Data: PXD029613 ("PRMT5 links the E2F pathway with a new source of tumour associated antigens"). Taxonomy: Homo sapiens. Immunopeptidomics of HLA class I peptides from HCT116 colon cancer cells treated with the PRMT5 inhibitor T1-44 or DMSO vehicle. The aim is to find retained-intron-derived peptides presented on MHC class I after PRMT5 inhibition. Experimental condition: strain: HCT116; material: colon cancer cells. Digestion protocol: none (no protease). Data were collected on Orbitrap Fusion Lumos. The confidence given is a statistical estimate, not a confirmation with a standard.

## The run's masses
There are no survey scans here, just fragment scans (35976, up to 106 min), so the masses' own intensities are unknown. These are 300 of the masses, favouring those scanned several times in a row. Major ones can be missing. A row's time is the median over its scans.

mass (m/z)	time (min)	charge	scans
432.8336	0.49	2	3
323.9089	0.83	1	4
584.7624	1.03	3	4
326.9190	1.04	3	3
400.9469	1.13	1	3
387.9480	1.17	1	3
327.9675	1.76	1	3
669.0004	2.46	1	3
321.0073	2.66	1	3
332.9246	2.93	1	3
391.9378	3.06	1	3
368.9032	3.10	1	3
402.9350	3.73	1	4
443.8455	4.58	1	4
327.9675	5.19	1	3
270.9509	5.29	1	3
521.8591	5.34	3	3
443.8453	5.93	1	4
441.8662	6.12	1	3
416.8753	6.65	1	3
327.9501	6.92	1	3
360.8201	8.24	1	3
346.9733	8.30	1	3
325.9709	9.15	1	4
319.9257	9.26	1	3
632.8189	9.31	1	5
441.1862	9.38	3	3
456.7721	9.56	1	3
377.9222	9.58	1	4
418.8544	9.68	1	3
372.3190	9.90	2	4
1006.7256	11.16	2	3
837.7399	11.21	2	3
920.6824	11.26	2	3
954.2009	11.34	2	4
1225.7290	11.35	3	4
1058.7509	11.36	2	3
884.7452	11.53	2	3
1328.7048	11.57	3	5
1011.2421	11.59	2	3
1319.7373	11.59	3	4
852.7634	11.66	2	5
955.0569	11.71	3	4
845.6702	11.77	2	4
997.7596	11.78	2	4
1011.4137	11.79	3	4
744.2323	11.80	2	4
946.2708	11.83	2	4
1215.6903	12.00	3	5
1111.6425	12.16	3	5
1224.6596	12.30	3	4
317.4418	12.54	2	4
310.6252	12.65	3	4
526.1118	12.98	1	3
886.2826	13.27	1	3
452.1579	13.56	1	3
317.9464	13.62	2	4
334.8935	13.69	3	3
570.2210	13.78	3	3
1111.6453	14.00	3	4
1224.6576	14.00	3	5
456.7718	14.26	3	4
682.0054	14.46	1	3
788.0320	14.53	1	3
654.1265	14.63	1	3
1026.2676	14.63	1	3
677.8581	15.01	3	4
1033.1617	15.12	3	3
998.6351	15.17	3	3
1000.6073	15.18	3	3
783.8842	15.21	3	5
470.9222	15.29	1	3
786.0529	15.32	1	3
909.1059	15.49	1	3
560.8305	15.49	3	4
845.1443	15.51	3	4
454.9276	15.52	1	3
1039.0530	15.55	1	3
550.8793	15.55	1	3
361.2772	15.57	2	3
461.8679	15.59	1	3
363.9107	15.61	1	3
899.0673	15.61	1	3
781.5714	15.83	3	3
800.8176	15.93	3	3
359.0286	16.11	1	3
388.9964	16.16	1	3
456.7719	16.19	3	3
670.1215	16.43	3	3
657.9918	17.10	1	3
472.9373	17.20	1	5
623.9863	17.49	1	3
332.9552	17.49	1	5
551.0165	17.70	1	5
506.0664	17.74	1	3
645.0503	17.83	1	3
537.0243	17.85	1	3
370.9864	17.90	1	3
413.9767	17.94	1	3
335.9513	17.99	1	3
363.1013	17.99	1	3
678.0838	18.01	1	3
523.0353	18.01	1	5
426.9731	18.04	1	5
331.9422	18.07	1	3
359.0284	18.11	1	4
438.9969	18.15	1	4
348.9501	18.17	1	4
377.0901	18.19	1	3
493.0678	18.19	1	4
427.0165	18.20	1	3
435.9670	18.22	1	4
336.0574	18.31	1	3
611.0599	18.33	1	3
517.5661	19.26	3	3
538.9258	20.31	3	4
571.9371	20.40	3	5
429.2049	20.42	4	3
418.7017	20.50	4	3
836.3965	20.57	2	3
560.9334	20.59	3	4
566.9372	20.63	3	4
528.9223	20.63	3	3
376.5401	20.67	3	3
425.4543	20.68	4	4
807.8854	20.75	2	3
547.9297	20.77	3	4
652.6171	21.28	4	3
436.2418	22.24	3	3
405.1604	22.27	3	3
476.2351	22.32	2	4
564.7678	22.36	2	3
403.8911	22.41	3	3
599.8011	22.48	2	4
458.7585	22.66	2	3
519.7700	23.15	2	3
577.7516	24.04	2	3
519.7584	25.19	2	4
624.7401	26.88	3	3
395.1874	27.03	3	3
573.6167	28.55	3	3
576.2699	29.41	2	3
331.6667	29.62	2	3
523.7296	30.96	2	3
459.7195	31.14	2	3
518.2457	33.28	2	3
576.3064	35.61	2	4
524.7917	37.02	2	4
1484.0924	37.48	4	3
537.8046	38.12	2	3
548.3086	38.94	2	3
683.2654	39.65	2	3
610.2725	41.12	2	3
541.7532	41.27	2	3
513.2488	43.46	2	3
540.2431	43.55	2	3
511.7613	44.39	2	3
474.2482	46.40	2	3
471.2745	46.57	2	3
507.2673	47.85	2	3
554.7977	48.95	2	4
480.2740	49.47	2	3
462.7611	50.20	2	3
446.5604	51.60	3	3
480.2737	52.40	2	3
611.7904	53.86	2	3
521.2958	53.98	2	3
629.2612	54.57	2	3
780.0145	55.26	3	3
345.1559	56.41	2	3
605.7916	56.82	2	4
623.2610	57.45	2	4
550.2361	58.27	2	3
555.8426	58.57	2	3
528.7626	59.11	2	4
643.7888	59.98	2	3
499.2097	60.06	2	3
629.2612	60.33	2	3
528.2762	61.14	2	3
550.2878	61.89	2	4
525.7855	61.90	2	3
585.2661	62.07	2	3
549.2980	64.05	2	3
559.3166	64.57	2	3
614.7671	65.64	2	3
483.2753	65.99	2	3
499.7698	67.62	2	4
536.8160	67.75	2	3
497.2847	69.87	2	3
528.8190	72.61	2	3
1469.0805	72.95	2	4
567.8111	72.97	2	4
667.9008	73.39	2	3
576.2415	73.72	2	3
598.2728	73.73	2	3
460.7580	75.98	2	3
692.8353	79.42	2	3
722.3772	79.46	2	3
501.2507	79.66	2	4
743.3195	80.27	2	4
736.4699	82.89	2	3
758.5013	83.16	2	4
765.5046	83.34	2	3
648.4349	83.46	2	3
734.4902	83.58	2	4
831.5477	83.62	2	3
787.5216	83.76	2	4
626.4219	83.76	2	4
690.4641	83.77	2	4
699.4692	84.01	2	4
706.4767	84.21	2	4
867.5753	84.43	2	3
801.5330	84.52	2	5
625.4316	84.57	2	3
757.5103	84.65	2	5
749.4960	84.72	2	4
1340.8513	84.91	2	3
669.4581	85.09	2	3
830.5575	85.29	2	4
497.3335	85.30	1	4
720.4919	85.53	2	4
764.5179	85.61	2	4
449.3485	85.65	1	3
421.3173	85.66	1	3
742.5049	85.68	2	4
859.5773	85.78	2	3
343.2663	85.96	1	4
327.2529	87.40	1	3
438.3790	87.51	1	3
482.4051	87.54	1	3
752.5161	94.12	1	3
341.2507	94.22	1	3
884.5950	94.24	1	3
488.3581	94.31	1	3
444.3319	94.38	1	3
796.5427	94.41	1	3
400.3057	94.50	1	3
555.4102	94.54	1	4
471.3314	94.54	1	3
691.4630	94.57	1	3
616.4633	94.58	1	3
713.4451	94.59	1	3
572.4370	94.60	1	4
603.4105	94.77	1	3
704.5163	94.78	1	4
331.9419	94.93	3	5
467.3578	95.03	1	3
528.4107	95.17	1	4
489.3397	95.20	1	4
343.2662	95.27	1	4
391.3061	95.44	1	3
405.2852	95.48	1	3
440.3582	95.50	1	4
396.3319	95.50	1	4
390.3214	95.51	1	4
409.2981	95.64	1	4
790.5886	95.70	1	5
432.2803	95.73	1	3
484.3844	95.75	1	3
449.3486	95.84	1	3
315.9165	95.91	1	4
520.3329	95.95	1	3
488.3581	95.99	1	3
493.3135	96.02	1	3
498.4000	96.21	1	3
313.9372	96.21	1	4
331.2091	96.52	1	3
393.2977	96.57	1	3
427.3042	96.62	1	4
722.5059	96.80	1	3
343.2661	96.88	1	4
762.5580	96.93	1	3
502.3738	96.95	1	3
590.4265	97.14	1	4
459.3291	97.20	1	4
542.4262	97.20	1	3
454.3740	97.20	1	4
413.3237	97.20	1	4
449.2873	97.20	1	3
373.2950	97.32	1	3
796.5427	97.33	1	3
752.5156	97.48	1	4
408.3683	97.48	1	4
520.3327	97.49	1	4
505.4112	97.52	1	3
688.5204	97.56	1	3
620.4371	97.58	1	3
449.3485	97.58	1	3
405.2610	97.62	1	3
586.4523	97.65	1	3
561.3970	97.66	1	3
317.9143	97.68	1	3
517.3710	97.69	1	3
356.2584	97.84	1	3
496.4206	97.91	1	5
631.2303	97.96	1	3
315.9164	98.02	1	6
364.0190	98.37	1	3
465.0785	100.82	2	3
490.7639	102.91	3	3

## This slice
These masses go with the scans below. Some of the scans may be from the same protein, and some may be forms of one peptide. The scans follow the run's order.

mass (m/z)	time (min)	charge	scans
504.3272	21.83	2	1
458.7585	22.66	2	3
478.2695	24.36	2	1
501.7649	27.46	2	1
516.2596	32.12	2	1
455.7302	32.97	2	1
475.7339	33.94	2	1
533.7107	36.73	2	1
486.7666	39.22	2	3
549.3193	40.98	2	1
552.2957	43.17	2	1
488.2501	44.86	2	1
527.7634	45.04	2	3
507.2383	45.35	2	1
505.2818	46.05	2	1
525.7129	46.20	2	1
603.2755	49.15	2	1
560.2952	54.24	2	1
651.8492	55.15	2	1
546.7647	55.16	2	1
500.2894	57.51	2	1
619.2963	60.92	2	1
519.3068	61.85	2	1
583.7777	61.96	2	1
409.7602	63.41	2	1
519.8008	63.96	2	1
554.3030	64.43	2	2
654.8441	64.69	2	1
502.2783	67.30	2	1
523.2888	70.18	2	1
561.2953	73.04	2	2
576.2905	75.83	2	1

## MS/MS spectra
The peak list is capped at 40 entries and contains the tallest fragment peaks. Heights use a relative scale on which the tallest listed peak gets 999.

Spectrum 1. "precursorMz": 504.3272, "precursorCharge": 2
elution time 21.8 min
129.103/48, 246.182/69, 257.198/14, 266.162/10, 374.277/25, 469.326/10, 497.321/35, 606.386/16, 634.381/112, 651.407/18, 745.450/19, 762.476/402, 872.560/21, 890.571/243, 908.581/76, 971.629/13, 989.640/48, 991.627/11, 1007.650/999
Explained peaks: y2 (246.182), y3 (374.277), b5 (497.321), b6 (634.381), b7 (762.476), b8 (890.571), b7-NH3 (745.450), b8-H2O (872.560), a5 (469.326), a6 (606.386), precursor (1007.650), int(KK) (257.198), int(HK) (266.162)
Best match: RVAGIHKKV
Confidence: 99%
Source protein: Large ribosomal subunit protein eL13 (RPL13, P26373)

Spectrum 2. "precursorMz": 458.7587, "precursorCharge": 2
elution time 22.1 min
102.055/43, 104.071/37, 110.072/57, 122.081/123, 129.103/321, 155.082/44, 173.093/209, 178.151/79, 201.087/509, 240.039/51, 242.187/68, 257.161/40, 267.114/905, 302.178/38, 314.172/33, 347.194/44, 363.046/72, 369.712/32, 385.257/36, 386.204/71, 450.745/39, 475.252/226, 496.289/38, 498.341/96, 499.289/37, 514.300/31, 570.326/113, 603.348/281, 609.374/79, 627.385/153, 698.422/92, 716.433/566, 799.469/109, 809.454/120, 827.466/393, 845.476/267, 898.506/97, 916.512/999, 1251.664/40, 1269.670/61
Explained peaks: y3 (347.194), y5 (475.252), y6 (603.348), y6²⁺ (302.178), y7 (716.433), y8 (845.476), b2 (201.087), b3 (314.172), b5 (499.289), b6 (570.326), b7 (698.422), b8 (827.466), b8-H2O (809.454), a2 (173.093), a8 (799.469), precursor (916.512), int(LK) (242.187), int(KGA) (257.161), int(KGAK) (385.257), int(GAKE) (386.204), imm(E) (102.055)
Best match: AELKGAKEA
Confidence: 99%
Source protein: Zinc finger protein 830 (ZNF830, Q96NB3)

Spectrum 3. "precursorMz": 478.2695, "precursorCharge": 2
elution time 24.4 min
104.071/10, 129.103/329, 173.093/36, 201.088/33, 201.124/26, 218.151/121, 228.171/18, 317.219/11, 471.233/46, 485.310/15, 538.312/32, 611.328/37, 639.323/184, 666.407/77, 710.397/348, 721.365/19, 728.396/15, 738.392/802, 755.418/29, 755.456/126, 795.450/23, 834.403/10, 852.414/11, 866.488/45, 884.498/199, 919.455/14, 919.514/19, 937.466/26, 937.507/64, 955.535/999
Explained peaks: y2 (218.151), y3 (317.219), y5 (485.310), y7 (755.456), y8 (884.498), b2 (201.088), b4 (471.233), b6 (639.323), b7 (738.392), b8 (866.488), y2-NH3 (201.124), b7-NH3 (721.365), a2 (173.093), a6 (611.328), a7 (710.397), precursor (955.535), int(VK) (228.171)
Best match: AENRPAVKA
Confidence: 99%
Source protein: V-type proton ATPase 116 kDa subunit a 3 (TCIRG1, Q13488)

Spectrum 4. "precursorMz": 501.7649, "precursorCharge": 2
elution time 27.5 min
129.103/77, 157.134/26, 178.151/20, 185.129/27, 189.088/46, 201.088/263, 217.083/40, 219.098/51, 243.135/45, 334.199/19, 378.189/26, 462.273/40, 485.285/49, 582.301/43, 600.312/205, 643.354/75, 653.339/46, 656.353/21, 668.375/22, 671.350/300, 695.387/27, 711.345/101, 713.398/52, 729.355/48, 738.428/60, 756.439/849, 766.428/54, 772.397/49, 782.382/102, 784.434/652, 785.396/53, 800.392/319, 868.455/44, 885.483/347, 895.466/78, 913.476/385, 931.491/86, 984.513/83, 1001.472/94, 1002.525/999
Explained peaks: y2 (219.098), b4 (485.285), b5 (600.312), b6 (671.350), b7 (784.434), b8 (913.476), y2-H2O (201.088), b5-H2O (582.301), b6-H2O (653.339), b7-H2O (766.428), b8-H2O (895.466), a6 (643.354), a7 (756.439), a8 (885.483), precursor (1002.525)
Best match: REKADALEA
Confidence: 98%
Source protein: Bromodomain adjacent to zinc finger domain protein 1A (BAZ1A, Q9NRL2)

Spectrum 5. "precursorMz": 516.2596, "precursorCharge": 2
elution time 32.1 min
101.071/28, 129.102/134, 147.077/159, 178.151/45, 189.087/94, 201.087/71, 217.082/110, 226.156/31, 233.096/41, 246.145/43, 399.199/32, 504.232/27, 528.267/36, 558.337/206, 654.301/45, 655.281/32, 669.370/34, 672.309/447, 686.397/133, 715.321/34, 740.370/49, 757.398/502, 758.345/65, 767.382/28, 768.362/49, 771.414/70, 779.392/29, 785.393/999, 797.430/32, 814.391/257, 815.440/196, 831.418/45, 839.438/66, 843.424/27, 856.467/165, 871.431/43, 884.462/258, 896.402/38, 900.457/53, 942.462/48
Explained peaks: y6 (558.337), y7 (686.397), y8 (815.440), b2 (217.082), b7 (758.345), b8 (871.431), b9 (942.462), y7-NH3 (669.370), y8-H2O (797.430), a2 (189.087), imm(Q) (101.071)
Best match: SEEQGARLAA
Confidence: 99%
Source protein: Semaphorin-4C (SEMA4C, Q9C0C4)
Likely also present: AERNSNLVGA (2+, m/z 515.77): y2 (147.077), b2 (201.087), y3 (246.145), b6 (672.309), b7 (785.393), b8 (884.462)

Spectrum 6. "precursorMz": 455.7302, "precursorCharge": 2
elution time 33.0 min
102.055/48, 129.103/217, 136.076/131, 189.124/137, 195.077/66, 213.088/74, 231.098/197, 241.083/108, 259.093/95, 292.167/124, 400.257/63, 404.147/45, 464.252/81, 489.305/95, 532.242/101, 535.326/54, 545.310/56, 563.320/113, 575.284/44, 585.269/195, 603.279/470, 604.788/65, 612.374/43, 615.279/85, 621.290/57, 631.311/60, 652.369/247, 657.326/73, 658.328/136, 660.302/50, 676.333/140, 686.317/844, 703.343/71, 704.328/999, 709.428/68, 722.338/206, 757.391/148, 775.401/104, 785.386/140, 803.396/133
Explained peaks: y2 (189.124), y5 (489.305), y6 (652.369), b2 (259.093), b5 (621.290), b6 (722.338), b2-H2O (241.083), b3-H2O (404.147), b4-H2O (532.242), b5-H2O (603.279), b6-H2O (704.328), b7-H2O (803.396), a1 (102.055), a2 (231.098), int(YK) (292.167), int(KATV) (400.257), int(YKAT) (464.252), imm(Y) (136.076)
Best match: EEYKATVA
Confidence: 99%
Source protein: Cytospin-A (SPECC1L, Q69YQ0)

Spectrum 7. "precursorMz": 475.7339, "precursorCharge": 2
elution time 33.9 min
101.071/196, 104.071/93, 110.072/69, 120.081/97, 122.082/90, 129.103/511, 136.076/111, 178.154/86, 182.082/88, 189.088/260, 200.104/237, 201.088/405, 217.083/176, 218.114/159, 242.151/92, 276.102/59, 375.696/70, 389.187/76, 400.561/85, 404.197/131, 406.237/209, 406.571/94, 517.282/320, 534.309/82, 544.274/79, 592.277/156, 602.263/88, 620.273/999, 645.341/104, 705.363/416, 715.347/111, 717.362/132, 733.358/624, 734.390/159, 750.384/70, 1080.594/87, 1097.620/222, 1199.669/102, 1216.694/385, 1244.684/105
Explained peaks: y2 (218.114), y7 (734.390), b2 (217.083), b6 (620.273), b7 (733.358), y2-H2O (200.104), y2-NH3 (201.088), y7-NH3 (717.362), b6-H2O (602.263), b7-H2O (715.347), a2 (189.088), a6 (592.277), a7 (705.363), int(LQ) (242.151), int(SGM) (276.102), int(SGML) (389.187), int(KSGM) (404.197), imm(Q) (101.071)
Best match: SEKSGMLQA
Confidence: 90%
Source protein: Nucleoprotein TPR (TPR, P12270)

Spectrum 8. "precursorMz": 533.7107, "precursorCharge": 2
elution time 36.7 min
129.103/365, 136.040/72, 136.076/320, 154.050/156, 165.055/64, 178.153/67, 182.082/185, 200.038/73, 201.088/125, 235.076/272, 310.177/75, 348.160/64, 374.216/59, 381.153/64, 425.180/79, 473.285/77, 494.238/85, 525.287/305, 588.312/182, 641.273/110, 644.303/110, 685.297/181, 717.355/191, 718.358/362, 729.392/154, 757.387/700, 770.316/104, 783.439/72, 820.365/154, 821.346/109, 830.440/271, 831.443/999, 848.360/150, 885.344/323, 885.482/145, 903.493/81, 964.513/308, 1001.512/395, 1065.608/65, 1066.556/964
Explained peaks: y1 (182.082), b3 (381.153), b4 (494.238), b5 (641.273), b6 (770.316), b7 (885.344), b7-CH4SO (821.346), imm(Y) (136.076)
Best match: NEHLM(ox)EDY
Confidence: 90%
Source protein: Alpha-actinin-4 (ACTN4, O43707)
Likely also present: SM(ox)LEDVQRA (2+, m/z 532.76): b2 (235.076), b3 (348.160), y3 (374.216), y4 (473.285), y5 (588.312), y6 (717.355), y7 (830.440)

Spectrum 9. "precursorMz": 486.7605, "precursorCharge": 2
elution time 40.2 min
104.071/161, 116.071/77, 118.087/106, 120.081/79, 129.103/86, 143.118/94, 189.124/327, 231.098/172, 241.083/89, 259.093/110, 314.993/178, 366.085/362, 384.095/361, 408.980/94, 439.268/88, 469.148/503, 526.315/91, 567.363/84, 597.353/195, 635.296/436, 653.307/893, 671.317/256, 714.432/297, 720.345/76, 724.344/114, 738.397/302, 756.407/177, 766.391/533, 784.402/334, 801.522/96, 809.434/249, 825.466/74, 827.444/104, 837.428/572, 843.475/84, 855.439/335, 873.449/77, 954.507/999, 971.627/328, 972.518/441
Explained peaks: y1 (118.087), y2 (189.124), y4 (439.268), y5 (567.363), y6 (714.432), y7 (843.475), b2 (259.093), b5 (671.317), b6 (784.402), b7 (855.439), y7-H2O (825.466), b2-H2O (241.083), b5-H2O (653.307), b6-H2O (766.391), b7-H2O (837.428), a2 (231.098), a6 (756.407), a7 (827.444), precursor (972.518), int(FKHI) (526.315), imm(F) (120.081)
Best match: EEFKHIAV
Confidence: 99%
Source protein: Eukaryotic translation initiation factor 5B (EIF5B, O60841)

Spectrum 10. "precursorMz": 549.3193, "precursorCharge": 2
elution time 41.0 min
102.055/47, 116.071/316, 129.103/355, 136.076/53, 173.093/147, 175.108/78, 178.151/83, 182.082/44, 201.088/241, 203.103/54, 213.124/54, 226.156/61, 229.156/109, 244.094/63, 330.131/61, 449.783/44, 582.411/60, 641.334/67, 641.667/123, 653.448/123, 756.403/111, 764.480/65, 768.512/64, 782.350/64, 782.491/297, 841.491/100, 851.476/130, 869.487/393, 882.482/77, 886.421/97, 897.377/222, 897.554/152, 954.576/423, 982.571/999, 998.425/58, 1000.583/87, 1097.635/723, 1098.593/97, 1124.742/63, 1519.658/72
Explained peaks: y1 (116.071), y2 (229.156), y7 (768.512), y8 (897.554), b2 (201.088), b3 (330.131), b7 (756.403), b8 (869.487), b9 (982.571), b8-H2O (851.476), a2 (173.093), a8 (841.491), a9 (954.576), precursor (1097.635), imm(E) (102.055)
Best match: AEEAARKLLP
Confidence: 99%
Source protein: ER degradation-enhancing alpha-mannosidase-like protein 2 (EDEM2, Q9BV94)

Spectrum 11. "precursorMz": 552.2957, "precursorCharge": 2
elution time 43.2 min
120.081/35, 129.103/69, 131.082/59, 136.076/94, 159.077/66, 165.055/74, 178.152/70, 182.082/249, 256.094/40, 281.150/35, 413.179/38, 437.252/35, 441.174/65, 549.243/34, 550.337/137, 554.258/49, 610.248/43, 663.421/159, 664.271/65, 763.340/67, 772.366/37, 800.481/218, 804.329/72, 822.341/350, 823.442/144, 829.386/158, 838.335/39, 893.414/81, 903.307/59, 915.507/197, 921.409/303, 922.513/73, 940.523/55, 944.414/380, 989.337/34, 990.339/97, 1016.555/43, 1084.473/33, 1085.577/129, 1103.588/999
Explained peaks: y1 (182.082), y2 (281.150), y3 (437.252), y4 (550.337), y5 (663.421), y6 (800.481), y7 (915.507), y8 (1016.555), b4 (441.174), b5 (554.258), b7 (823.442), b8 (922.513), a4 (413.179), precursor (1103.588), imm(Y) (136.076)
Best match: STDHIIRVY
Confidence: 99%
Source protein: PH-interacting protein (PHIP, Q8WWQ0)
Likely also present: GTDGGRYDVY (2+, m/z 551.74): b2 (159.077), y6 (772.366), b8 (822.341), y7 (829.386), b9 (921.409), y8 (944.414)

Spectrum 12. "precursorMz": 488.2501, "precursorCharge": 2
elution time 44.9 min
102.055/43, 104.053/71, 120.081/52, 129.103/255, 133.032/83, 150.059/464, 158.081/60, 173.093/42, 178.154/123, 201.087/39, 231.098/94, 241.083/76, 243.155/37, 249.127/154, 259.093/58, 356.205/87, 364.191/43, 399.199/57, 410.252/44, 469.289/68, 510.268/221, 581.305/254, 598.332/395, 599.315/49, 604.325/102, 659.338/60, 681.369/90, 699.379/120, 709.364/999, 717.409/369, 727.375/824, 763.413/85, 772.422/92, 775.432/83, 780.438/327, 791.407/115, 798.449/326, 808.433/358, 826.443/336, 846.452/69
Explained peaks: y1 (150.059), y2 (249.127), y5 (604.325), y6 (717.409), y7 (846.452), b2 (259.093), b5 (599.315), b6 (727.375), b6²⁺ (364.191), b7 (826.443), b2-H2O (241.083), b4-H2O (510.268), b5-H2O (581.305), b6-H2O (709.364), b7-H2O (808.433), a1 (102.055), a2 (231.098), a6 (699.379), a7 (798.449), int(RAQ) (356.205), int(LRAQ) (469.289), imm(M) (104.053)
Best match: EELRAQVM
Confidence: 99%
Source protein: Eukaryotic translation initiation factor 5B (EIF5B, O60841)

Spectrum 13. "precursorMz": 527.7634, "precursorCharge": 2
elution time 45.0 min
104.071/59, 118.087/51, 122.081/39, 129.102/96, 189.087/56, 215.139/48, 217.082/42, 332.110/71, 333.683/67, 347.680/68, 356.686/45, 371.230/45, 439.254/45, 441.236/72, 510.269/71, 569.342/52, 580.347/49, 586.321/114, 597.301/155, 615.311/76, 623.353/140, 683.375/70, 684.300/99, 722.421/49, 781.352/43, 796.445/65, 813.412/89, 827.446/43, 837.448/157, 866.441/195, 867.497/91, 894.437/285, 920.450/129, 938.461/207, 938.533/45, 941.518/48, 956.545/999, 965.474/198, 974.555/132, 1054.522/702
Explained peaks: none made
Best match: unassigned

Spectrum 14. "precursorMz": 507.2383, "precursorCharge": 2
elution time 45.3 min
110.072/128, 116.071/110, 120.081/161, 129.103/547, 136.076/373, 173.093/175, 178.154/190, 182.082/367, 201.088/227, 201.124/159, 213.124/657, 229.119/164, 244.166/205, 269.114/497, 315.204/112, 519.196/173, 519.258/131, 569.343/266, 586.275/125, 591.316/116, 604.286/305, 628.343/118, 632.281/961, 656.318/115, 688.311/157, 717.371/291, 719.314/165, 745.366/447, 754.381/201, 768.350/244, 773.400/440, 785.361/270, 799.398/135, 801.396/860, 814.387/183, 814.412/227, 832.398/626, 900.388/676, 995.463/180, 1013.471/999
Explained peaks: y1 (182.082), y2 (269.114), y4 (519.258), y5 (656.318), y6 (785.361), y7 (900.388), b2 (229.119), b5 (632.281), b6 (745.366), b7 (832.398), b7-H2O (814.387), a2 (201.124), a5 (604.286), a6 (717.371), precursor (1013.471), int(DEHH) (519.196), imm(H) (110.072), imm(Y) (136.076)
Best match: LDEHHISY
Confidence: 99%
Source protein: Cytospin-A (SPECC1L, Q69YQ0)

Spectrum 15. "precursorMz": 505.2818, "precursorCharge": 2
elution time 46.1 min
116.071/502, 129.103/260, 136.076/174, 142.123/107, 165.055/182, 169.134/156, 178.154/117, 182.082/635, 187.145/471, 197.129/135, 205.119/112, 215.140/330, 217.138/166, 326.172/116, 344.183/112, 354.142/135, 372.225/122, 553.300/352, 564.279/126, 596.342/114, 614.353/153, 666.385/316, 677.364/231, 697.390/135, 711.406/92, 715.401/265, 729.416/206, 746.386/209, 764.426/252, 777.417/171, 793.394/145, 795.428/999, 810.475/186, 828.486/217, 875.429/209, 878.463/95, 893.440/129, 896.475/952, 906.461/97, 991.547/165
Explained peaks: y1 (182.082), y5 (553.300), y6 (666.385), y7 (795.428), y8 (896.475), b2 (215.140), b3 (344.183), b7 (729.416), b8 (828.486), y7-H2O (777.417), y8-H2O (878.463), b2-H2O (197.129), b3-H2O (326.172), b7-H2O (711.406), b8-H2O (810.475), a2 (187.145), int(KGSV) (372.225), imm(Y) (136.076)
Best match: LTEIKGSVY
Confidence: 99%
Source protein: Zinc finger-containing ubiquitin peptidase 1 (ZUP1, Q96AP4)

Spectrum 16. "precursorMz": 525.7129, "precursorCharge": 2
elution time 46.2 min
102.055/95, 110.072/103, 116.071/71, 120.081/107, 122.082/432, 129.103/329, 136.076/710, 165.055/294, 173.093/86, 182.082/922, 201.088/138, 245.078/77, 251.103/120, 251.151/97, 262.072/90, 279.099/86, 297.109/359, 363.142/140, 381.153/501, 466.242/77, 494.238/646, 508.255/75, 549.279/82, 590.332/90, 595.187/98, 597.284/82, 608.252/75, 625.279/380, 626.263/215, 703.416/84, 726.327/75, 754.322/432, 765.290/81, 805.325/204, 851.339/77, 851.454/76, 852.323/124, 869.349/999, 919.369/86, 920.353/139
Compared with scan 8, this peptide measures about 16.00 Da lighter. Shared peaks include scan 8's b3, b4 and y1. Moved by the same mass: scan 8's b5 to 625.279, b6 to 754.322, b7 to 869.349.
Explained peaks: y1 (182.082), y2 (297.109), b3 (381.153), b4 (494.238), b5 (625.279), b6 (754.322), b7 (869.349), y2-H2O (279.099), b3-H2O (363.142), b5-NH3 (608.252), b7-H2O (851.339), b7-NH3 (852.323), a4 (466.242), a5 (597.284), a6 (726.327), int(ED) (245.078), int(HL) (251.151), imm(E) (102.055), imm(H) (110.072), imm(Y) (136.076)
Best match: NEHLMEDY
Confidence: 99%
Source protein: Alpha-actinin-4 (ACTN4, O43707)

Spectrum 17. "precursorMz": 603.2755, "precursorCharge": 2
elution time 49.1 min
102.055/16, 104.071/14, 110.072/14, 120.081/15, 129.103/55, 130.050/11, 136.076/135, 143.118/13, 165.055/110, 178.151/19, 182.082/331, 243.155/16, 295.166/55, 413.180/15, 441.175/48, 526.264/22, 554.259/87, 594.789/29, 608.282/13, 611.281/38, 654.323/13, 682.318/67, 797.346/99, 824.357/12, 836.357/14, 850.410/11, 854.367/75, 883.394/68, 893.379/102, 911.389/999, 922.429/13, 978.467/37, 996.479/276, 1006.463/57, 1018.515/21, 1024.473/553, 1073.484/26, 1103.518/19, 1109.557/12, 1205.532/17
Explained peaks: y1 (182.082), y2 (295.166), b4 (441.175), b5 (554.259), b6 (611.281), b7 (682.318), b8 (797.346), b9 (854.367), b10 (911.389), b11 (1024.473), b9-H2O (836.357), b10-H2O (893.379), b11-H2O (1006.463), a4 (413.180), a5 (526.264), a7 (654.323), a10 (883.394), a11 (996.479), imm(E) (102.055), imm(H) (110.072), imm(Y) (136.076)
Best match: SSEHLGADGGLY
Confidence: 99%
Source protein: NCK-interacting protein with SH3 domain (NCKIPSD, Q9NZQ3)

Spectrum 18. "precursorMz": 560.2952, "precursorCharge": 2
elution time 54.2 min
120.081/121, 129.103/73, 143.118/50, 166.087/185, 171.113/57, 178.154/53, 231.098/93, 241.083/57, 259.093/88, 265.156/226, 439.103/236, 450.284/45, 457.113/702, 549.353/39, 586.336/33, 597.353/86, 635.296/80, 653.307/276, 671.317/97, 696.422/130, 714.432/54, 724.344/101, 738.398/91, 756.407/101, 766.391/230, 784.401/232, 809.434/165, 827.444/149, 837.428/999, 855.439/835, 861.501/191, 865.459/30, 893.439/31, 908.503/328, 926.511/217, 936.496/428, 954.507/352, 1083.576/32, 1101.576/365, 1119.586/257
Against scan 9, the neutral mass is about 147.07 Da heavier. The peaks in common include scan 9's b2, b5, b6 and b7. Moved by the same mass: that scan's y1 to 265.156 (y2 here), y4 to 586.336 (y5 here), y5 to 714.432 (y6 here), y6 to 861.501 (y7 here).
Explained peaks: y1 (166.087), y2 (265.156), y5 (586.336), y6 (714.432), y7 (861.501), b2 (259.093), b5 (671.317), b6 (784.401), b7 (855.439), b8 (954.507), b2-H2O (241.083), b5-H2O (653.307), b6-H2O (766.391), b7-H2O (837.428), b8-H2O (936.496), a2 (231.098), a6 (756.407), a7 (827.444), a8 (926.511), precursor (1119.586), int(AV-CO) (143.118), int(AV) (171.113), int(KHIA) (450.284), imm(F) (120.081)
Best match: EEFKHIAVF
Confidence: 99%
Source protein: Eukaryotic translation initiation factor 5B (EIF5B, O60841)

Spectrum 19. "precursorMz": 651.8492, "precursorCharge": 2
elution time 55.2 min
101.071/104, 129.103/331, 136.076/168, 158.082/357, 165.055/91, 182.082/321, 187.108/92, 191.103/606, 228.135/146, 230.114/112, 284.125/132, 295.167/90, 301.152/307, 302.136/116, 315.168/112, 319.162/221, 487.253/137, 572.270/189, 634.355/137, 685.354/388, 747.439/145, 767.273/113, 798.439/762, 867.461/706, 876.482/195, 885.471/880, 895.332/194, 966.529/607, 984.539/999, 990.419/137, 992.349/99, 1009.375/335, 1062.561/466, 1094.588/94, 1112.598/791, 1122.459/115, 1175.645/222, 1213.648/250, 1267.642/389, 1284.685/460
Explained peaks: none made
Best match: unidentified

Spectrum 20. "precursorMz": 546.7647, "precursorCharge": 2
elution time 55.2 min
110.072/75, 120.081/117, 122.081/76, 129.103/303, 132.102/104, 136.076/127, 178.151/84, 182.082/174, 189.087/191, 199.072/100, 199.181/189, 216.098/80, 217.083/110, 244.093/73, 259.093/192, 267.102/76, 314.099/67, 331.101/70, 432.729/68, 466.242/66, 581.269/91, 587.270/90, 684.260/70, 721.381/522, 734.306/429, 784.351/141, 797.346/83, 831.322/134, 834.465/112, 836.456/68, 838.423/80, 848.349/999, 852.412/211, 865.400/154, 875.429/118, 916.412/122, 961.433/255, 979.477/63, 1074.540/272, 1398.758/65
Explained peaks: y1 (132.102), b5 (587.270), b6 (734.306), b7 (848.349), b8 (961.433), b7-CH4SO (784.351), b7-NH3 (831.322)
Best match: KLDDDM(ox)NLL
Confidence: 99%
Source protein: Caspase-8 (CASP8, Q14790)

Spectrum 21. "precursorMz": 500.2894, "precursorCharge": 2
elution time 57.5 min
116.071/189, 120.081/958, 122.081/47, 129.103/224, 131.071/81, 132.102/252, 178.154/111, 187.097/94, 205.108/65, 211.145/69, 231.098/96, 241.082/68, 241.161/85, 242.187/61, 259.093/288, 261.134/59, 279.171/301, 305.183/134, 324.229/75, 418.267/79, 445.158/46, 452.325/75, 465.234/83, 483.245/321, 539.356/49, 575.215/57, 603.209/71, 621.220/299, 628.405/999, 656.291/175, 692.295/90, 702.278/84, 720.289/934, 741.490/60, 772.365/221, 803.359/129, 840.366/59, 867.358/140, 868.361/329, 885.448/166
Explained peaks: y3 (305.183), y4 (418.267), y6 (628.405), y7 (741.490), b2 (259.093), b2-H2O (241.082), a2 (231.098), int(IPL) (324.229), int(PLIK) (452.325), int(PLIKS) (539.356)
Best match: EEIPLIKSA
Confidence: 99%
Source protein: Eukaryotic translation initiation factor 3 subunit A (EIF3A, Q14152)

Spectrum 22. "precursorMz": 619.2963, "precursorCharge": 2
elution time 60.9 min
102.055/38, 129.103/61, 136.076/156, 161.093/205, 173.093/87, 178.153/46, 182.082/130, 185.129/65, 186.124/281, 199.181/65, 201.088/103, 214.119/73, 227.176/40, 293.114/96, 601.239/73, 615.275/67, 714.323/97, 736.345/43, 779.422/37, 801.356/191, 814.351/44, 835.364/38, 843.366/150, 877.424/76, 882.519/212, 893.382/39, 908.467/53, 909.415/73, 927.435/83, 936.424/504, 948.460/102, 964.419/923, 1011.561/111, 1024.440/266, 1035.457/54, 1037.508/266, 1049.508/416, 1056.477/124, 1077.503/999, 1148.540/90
Explained peaks: y2 (161.093), y6 (779.422), y7 (908.467), y8 (1037.508), b2 (201.088), b5 (615.275), b6 (801.356), b7 (964.419), b8 (1077.503), b9 (1148.540), a2 (173.093), a7 (936.424), a8 (1049.508), int(LA) (185.129), imm(E) (102.055), imm(Y) (136.076)
Best match: AEEERWYLAA
Confidence: 99%
Source protein: StAR-related lipid transfer protein 3 (STARD3, Q14849)

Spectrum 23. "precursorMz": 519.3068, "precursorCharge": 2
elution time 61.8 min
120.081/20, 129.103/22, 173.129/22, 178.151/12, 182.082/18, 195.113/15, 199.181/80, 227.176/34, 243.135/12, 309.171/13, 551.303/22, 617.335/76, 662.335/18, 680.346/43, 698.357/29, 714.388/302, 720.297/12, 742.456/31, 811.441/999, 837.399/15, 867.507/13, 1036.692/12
Explained peaks: y5 (617.335), y5²⁺ (309.171), y6 (714.388), y7 (811.441), b2 (227.176), y2-H2O (243.135), a2 (199.181), int(PP) (195.113), int(PPPMK) (551.303), int(PPPMKE) (680.346)
Best match: LLPPPMKEL
Confidence: 90%
Source protein: Eukaryotic translation initiation factor 5B (EIF5B, O60841)

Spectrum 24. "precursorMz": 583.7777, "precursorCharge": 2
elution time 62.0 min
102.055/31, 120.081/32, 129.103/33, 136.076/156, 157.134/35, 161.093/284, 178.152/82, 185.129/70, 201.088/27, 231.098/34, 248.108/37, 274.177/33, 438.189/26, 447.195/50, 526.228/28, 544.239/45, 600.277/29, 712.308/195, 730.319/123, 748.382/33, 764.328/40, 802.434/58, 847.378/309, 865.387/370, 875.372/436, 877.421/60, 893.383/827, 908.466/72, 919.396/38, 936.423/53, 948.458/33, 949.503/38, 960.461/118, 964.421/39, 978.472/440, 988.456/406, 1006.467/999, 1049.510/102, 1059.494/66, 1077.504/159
Compared with scan 22, the neutral mass is about 71.04 Da lighter. The peaks in common include that scan's y2 and y7. Shifted by that mass: that scan's b5 to 544.239 (b4 here), b6 to 730.319 (b5 here), b7 to 893.383 (b6 here), b8 to 1006.467 (b7 here), b9 to 1077.504 (b8 here).
Explained peaks: y2 (161.093), y3 (274.177), y7 (908.466), b4 (544.239), b5 (730.319), b6 (893.383), b6²⁺ (447.195), b7 (1006.467), b8 (1077.504), b4-H2O (526.228), b5-H2O (712.308), b6-H2O (875.372), b6-H2O²⁺ (438.189), b7-H2O (988.456), b8-H2O (1059.494), a1 (102.055), a2 (231.098), a6 (865.387), a7 (978.472), a8 (1049.510), int(LA-CO) (157.134), int(LA) (185.129), imm(Y) (136.076)
Best match: EEERWYLAA
Confidence: 99%
Source protein: StAR-related lipid transfer protein 3 (STARD3, Q14849)

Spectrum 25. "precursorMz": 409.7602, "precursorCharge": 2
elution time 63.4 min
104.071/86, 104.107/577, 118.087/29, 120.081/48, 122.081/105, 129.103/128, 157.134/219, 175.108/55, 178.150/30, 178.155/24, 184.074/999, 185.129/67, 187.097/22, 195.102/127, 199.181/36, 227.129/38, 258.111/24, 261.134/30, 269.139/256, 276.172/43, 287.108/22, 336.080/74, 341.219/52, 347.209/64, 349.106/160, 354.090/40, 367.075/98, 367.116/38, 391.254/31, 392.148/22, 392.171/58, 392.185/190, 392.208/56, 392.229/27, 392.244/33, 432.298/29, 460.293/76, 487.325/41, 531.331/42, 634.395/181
Explained peaks: y1 (118.087), y2 (175.108), y5 (487.325), y6 (634.395), b2 (185.129), b4 (460.293), b5 (531.331), y4-H2O (341.219), a2 (157.134), a4 (432.298), imm(F) (120.081)
Best match: ALFKAIGV
Confidence: 99%
Source protein: Transitional endoplasmic reticulum ATPase (VCP, P55072)

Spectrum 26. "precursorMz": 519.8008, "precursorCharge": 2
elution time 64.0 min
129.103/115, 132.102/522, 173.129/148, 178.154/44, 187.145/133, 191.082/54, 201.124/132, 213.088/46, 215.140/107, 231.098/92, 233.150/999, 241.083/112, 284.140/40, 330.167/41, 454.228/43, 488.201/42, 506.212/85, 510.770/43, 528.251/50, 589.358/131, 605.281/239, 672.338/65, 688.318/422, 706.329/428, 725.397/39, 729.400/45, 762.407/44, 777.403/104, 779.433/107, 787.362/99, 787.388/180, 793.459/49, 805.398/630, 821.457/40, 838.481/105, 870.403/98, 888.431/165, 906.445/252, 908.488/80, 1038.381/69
Explained peaks: y1 (132.102), y6 (725.397), y7 (838.481), b2 (201.124), b7 (793.459), y7-NH3 (821.457), a2 (173.129)
Best match: SLLTHIQNL
Confidence: 99%
Source protein: Transportin-3 (TNPO3, Q9Y5L0)

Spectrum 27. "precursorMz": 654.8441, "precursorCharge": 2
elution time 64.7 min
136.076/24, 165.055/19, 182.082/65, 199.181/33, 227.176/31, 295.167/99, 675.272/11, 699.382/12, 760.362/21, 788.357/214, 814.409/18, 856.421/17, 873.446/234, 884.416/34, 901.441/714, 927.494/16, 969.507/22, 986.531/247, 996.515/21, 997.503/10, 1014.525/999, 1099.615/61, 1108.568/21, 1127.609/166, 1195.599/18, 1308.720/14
Explained peaks: y1 (182.082), y2 (295.167), y9 (1108.568), y10 (1195.599), b7 (788.357), b8 (901.441), b9 (1014.525), b10 (1127.609), b8-NH3 (884.416), b9-H2O (996.515), b9-NH3 (997.503), a7 (760.362), a8 (873.446), a9 (986.531), a10 (1099.615), int(IL-CO) (199.181), int(IL) (227.176), imm(Y) (136.076)
Best match: LSDDRSNILIY
Confidence: 99%
Source protein: GPI-anchor transamidase (PIGK, Q92643)

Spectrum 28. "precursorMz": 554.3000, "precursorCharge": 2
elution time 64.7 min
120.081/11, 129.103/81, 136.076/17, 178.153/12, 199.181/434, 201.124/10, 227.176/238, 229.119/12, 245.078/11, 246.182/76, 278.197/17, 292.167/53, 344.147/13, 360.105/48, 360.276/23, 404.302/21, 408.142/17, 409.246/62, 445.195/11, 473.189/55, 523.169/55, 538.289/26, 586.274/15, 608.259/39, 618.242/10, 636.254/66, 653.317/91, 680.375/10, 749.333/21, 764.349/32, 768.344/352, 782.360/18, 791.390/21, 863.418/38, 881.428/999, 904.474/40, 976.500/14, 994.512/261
Explained peaks: y2 (246.182), y3 (409.246), y4 (538.289), y5 (653.317), y6 (768.344), y7 (881.428), y8 (994.512), b2 (227.176), y7-H2O (863.418), y8-H2O (976.500), a2 (199.181), int(ID-CO) (201.124), int(ID) (229.119), int(DE) (245.078), int(YK) (292.167), int(IDD) (344.147), int(DDE) (360.105), int(DEY) (408.142), int(IDDE) (473.189), int(DDEY) (523.169), imm(Y) (136.076)
Best match: LLIDDEYKV
Confidence: 99%
Source protein: ER membrane protein complex subunit 1 (EMC1, Q8N766)

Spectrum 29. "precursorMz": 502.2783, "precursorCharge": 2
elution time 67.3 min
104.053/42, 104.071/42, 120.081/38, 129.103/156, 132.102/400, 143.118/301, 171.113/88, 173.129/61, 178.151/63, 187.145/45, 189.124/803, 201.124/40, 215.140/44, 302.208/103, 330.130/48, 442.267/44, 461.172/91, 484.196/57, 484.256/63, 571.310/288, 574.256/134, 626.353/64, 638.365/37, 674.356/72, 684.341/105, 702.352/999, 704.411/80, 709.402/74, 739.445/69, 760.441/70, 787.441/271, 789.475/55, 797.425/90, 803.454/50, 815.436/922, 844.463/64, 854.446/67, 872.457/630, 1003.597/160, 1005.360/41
Explained peaks: y1 (132.102), y2 (189.124), y3 (302.208), b4 (442.267), b5 (571.310), b6 (702.352), b7 (815.436), b8 (872.457), y2-H2O (171.113), b6-H2O (684.341), b7-H2O (797.425), b8-H2O (854.446), a6 (674.356), a7 (787.441), a8 (844.463), int(AEE) (330.130), int(AEEM) (461.172), imm(M) (104.053)
Best match: KLAEEMLGL
Confidence: 99%
Source protein: Vesicle transport protein USE1 (USE1, Q9NZ43)

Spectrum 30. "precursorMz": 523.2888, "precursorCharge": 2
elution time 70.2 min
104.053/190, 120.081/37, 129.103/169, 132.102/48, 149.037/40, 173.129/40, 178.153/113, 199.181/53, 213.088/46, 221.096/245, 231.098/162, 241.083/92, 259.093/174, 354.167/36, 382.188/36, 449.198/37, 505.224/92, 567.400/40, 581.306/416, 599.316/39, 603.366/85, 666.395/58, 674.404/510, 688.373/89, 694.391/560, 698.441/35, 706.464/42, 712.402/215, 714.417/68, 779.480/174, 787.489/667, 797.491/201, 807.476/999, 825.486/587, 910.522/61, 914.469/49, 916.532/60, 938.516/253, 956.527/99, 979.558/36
Explained peaks: y2 (221.096), y5 (603.366), y6 (674.404), y7 (787.489), y8 (916.532), b2 (259.093), b5 (599.316), b6 (712.402), b7 (825.486), b8 (956.527), b2-H2O (241.083), b3-H2O (354.167), b5-H2O (581.306), b6-H2O (694.391), b7-H2O (807.476), b8-H2O (938.516), a2 (231.098), a7 (797.491), imm(M) (104.053)
Best match: EEIARLLMA
Confidence: 99%
Source protein: Coiled-coil domain-containing protein 50 (CCDC50, Q8IVM0)

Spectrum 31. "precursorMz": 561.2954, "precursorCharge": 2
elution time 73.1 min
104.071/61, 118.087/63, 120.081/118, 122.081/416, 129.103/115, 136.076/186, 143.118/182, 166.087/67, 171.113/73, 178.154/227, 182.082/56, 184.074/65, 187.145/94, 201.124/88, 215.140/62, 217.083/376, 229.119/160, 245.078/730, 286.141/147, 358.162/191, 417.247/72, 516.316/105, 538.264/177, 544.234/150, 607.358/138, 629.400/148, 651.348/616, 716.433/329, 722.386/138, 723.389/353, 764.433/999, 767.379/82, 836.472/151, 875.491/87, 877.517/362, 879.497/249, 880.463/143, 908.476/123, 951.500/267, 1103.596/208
Explained peaks: y1 (166.087), y4 (538.264), y5 (651.348), y6 (764.433), y7 (877.517), b2 (245.078), b3 (358.162), a2 (217.083), imm(F) (120.081)
Best match: DEILIRDTF
Confidence: 99%
Source protein: Glutaryl-CoA dehydrogenase, mitochondrial (GCDH, Q92947)
Likely also present: DEYSLVREL (2+, m/z 562.28): y3 (417.247), y4 (516.316), y5 (629.400), y6 (716.433), y7 (879.497)

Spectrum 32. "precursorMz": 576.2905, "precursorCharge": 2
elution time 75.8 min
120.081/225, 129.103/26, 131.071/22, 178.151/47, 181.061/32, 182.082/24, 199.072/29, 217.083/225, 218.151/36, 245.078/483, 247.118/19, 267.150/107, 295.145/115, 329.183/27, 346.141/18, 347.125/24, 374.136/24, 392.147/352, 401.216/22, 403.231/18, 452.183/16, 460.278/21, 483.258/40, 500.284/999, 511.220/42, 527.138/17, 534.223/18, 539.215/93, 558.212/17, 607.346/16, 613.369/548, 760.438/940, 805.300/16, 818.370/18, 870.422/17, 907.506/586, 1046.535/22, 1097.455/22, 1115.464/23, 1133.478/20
Explained peaks: y3 (403.231), y4 (500.284), y5 (613.369), y6 (760.438), y7 (907.506), b2 (245.078), b3 (392.147), b4 (539.215), y4-NH3 (483.258), b3-H2O (374.136), a2 (217.083), a4 (511.220), int(FF-CO) (267.150), int(FF) (295.145), imm(F) (120.081)
Best match: DEFFIPREV
Confidence: 99%
Source protein: Protein archease (ZBTB8OS, Q8IWT0)

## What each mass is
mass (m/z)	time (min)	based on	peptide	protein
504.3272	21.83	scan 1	RVAGIHKKV	RPL13
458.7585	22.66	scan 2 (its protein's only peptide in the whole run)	AELKGAKEA	ZNF830 (rests on one peptide)
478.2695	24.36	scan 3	AENRPAVKA	TCIRG1
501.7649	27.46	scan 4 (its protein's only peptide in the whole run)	REKADALEA	BAZ1A (rests on one peptide)
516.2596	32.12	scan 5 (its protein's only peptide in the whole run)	SEEQGARLAA	SEMA4C (rests on one peptide)
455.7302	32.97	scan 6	EEYKATVA	SPECC1L
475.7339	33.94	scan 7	SEKSGMLQA	TPR
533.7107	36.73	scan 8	NEHLM(ox)EDY	ACTN4
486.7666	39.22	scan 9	EEFKHIAV	EIF5B
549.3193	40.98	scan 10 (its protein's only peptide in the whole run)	AEEAARKLLP	EDEM2 (rests on one peptide)
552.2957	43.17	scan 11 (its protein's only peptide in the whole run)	STDHIIRVY	PHIP (rests on one peptide)
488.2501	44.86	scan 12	EELRAQVM	EIF5B
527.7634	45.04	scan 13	unassigned	-
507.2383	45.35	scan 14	LDEHHISY	SPECC1L
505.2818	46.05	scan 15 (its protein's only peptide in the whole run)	LTEIKGSVY	ZUP1 (rests on one peptide)
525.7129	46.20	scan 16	NEHLMEDY	ACTN4
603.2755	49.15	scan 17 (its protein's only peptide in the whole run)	SSEHLGADGGLY	NCKIPSD (rests on one peptide)
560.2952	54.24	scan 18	EEFKHIAVF	EIF5B
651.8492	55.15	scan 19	unassigned	-
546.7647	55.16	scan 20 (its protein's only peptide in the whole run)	KLDDDM(ox)NLL	CASP8 (rests on one peptide)
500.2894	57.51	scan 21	EEIPLIKSA	EIF3A
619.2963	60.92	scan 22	AEEERWYLAA	STARD3
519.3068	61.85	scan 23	LLPPPMKEL	EIF5B
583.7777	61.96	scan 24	EEERWYLAA	STARD3
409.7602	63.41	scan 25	ALFKAIGV	VCP
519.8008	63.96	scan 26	SLLTHIQNL	TNPO3
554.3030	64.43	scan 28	LLIDDEYKV	EMC1
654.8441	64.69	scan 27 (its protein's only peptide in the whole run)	LSDDRSNILIY	PIGK (rests on one peptide)
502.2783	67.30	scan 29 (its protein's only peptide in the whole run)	KLAEEMLGL	USE1 (rests on one peptide)
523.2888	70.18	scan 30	EEIARLLMA	CCDC50
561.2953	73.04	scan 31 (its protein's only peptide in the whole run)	DEILIRDTF	GCDH (rests on one peptide)
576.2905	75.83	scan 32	DEFFIPREV	ZBTB8OS

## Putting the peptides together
- Scans 6 and 14: 2 peptides of Cytospin-A (SPECC1L, Q69YQ0). These scans cover residues 470-477 and 563-570 of its 1117 residues.
- Scans 9, 12, 18 and 23: 4 peptides of Eukaryotic translation initiation factor 5B (EIF5B, O60841). These scans cover residues 854-861, 905-913 and 1082-1090 of its 1220 residues.
- Scans 22 and 24: 2 peptides of StAR-related lipid transfer protein 3 (STARD3, Q14849). These scans cover residues 178-187 of its 445 residues.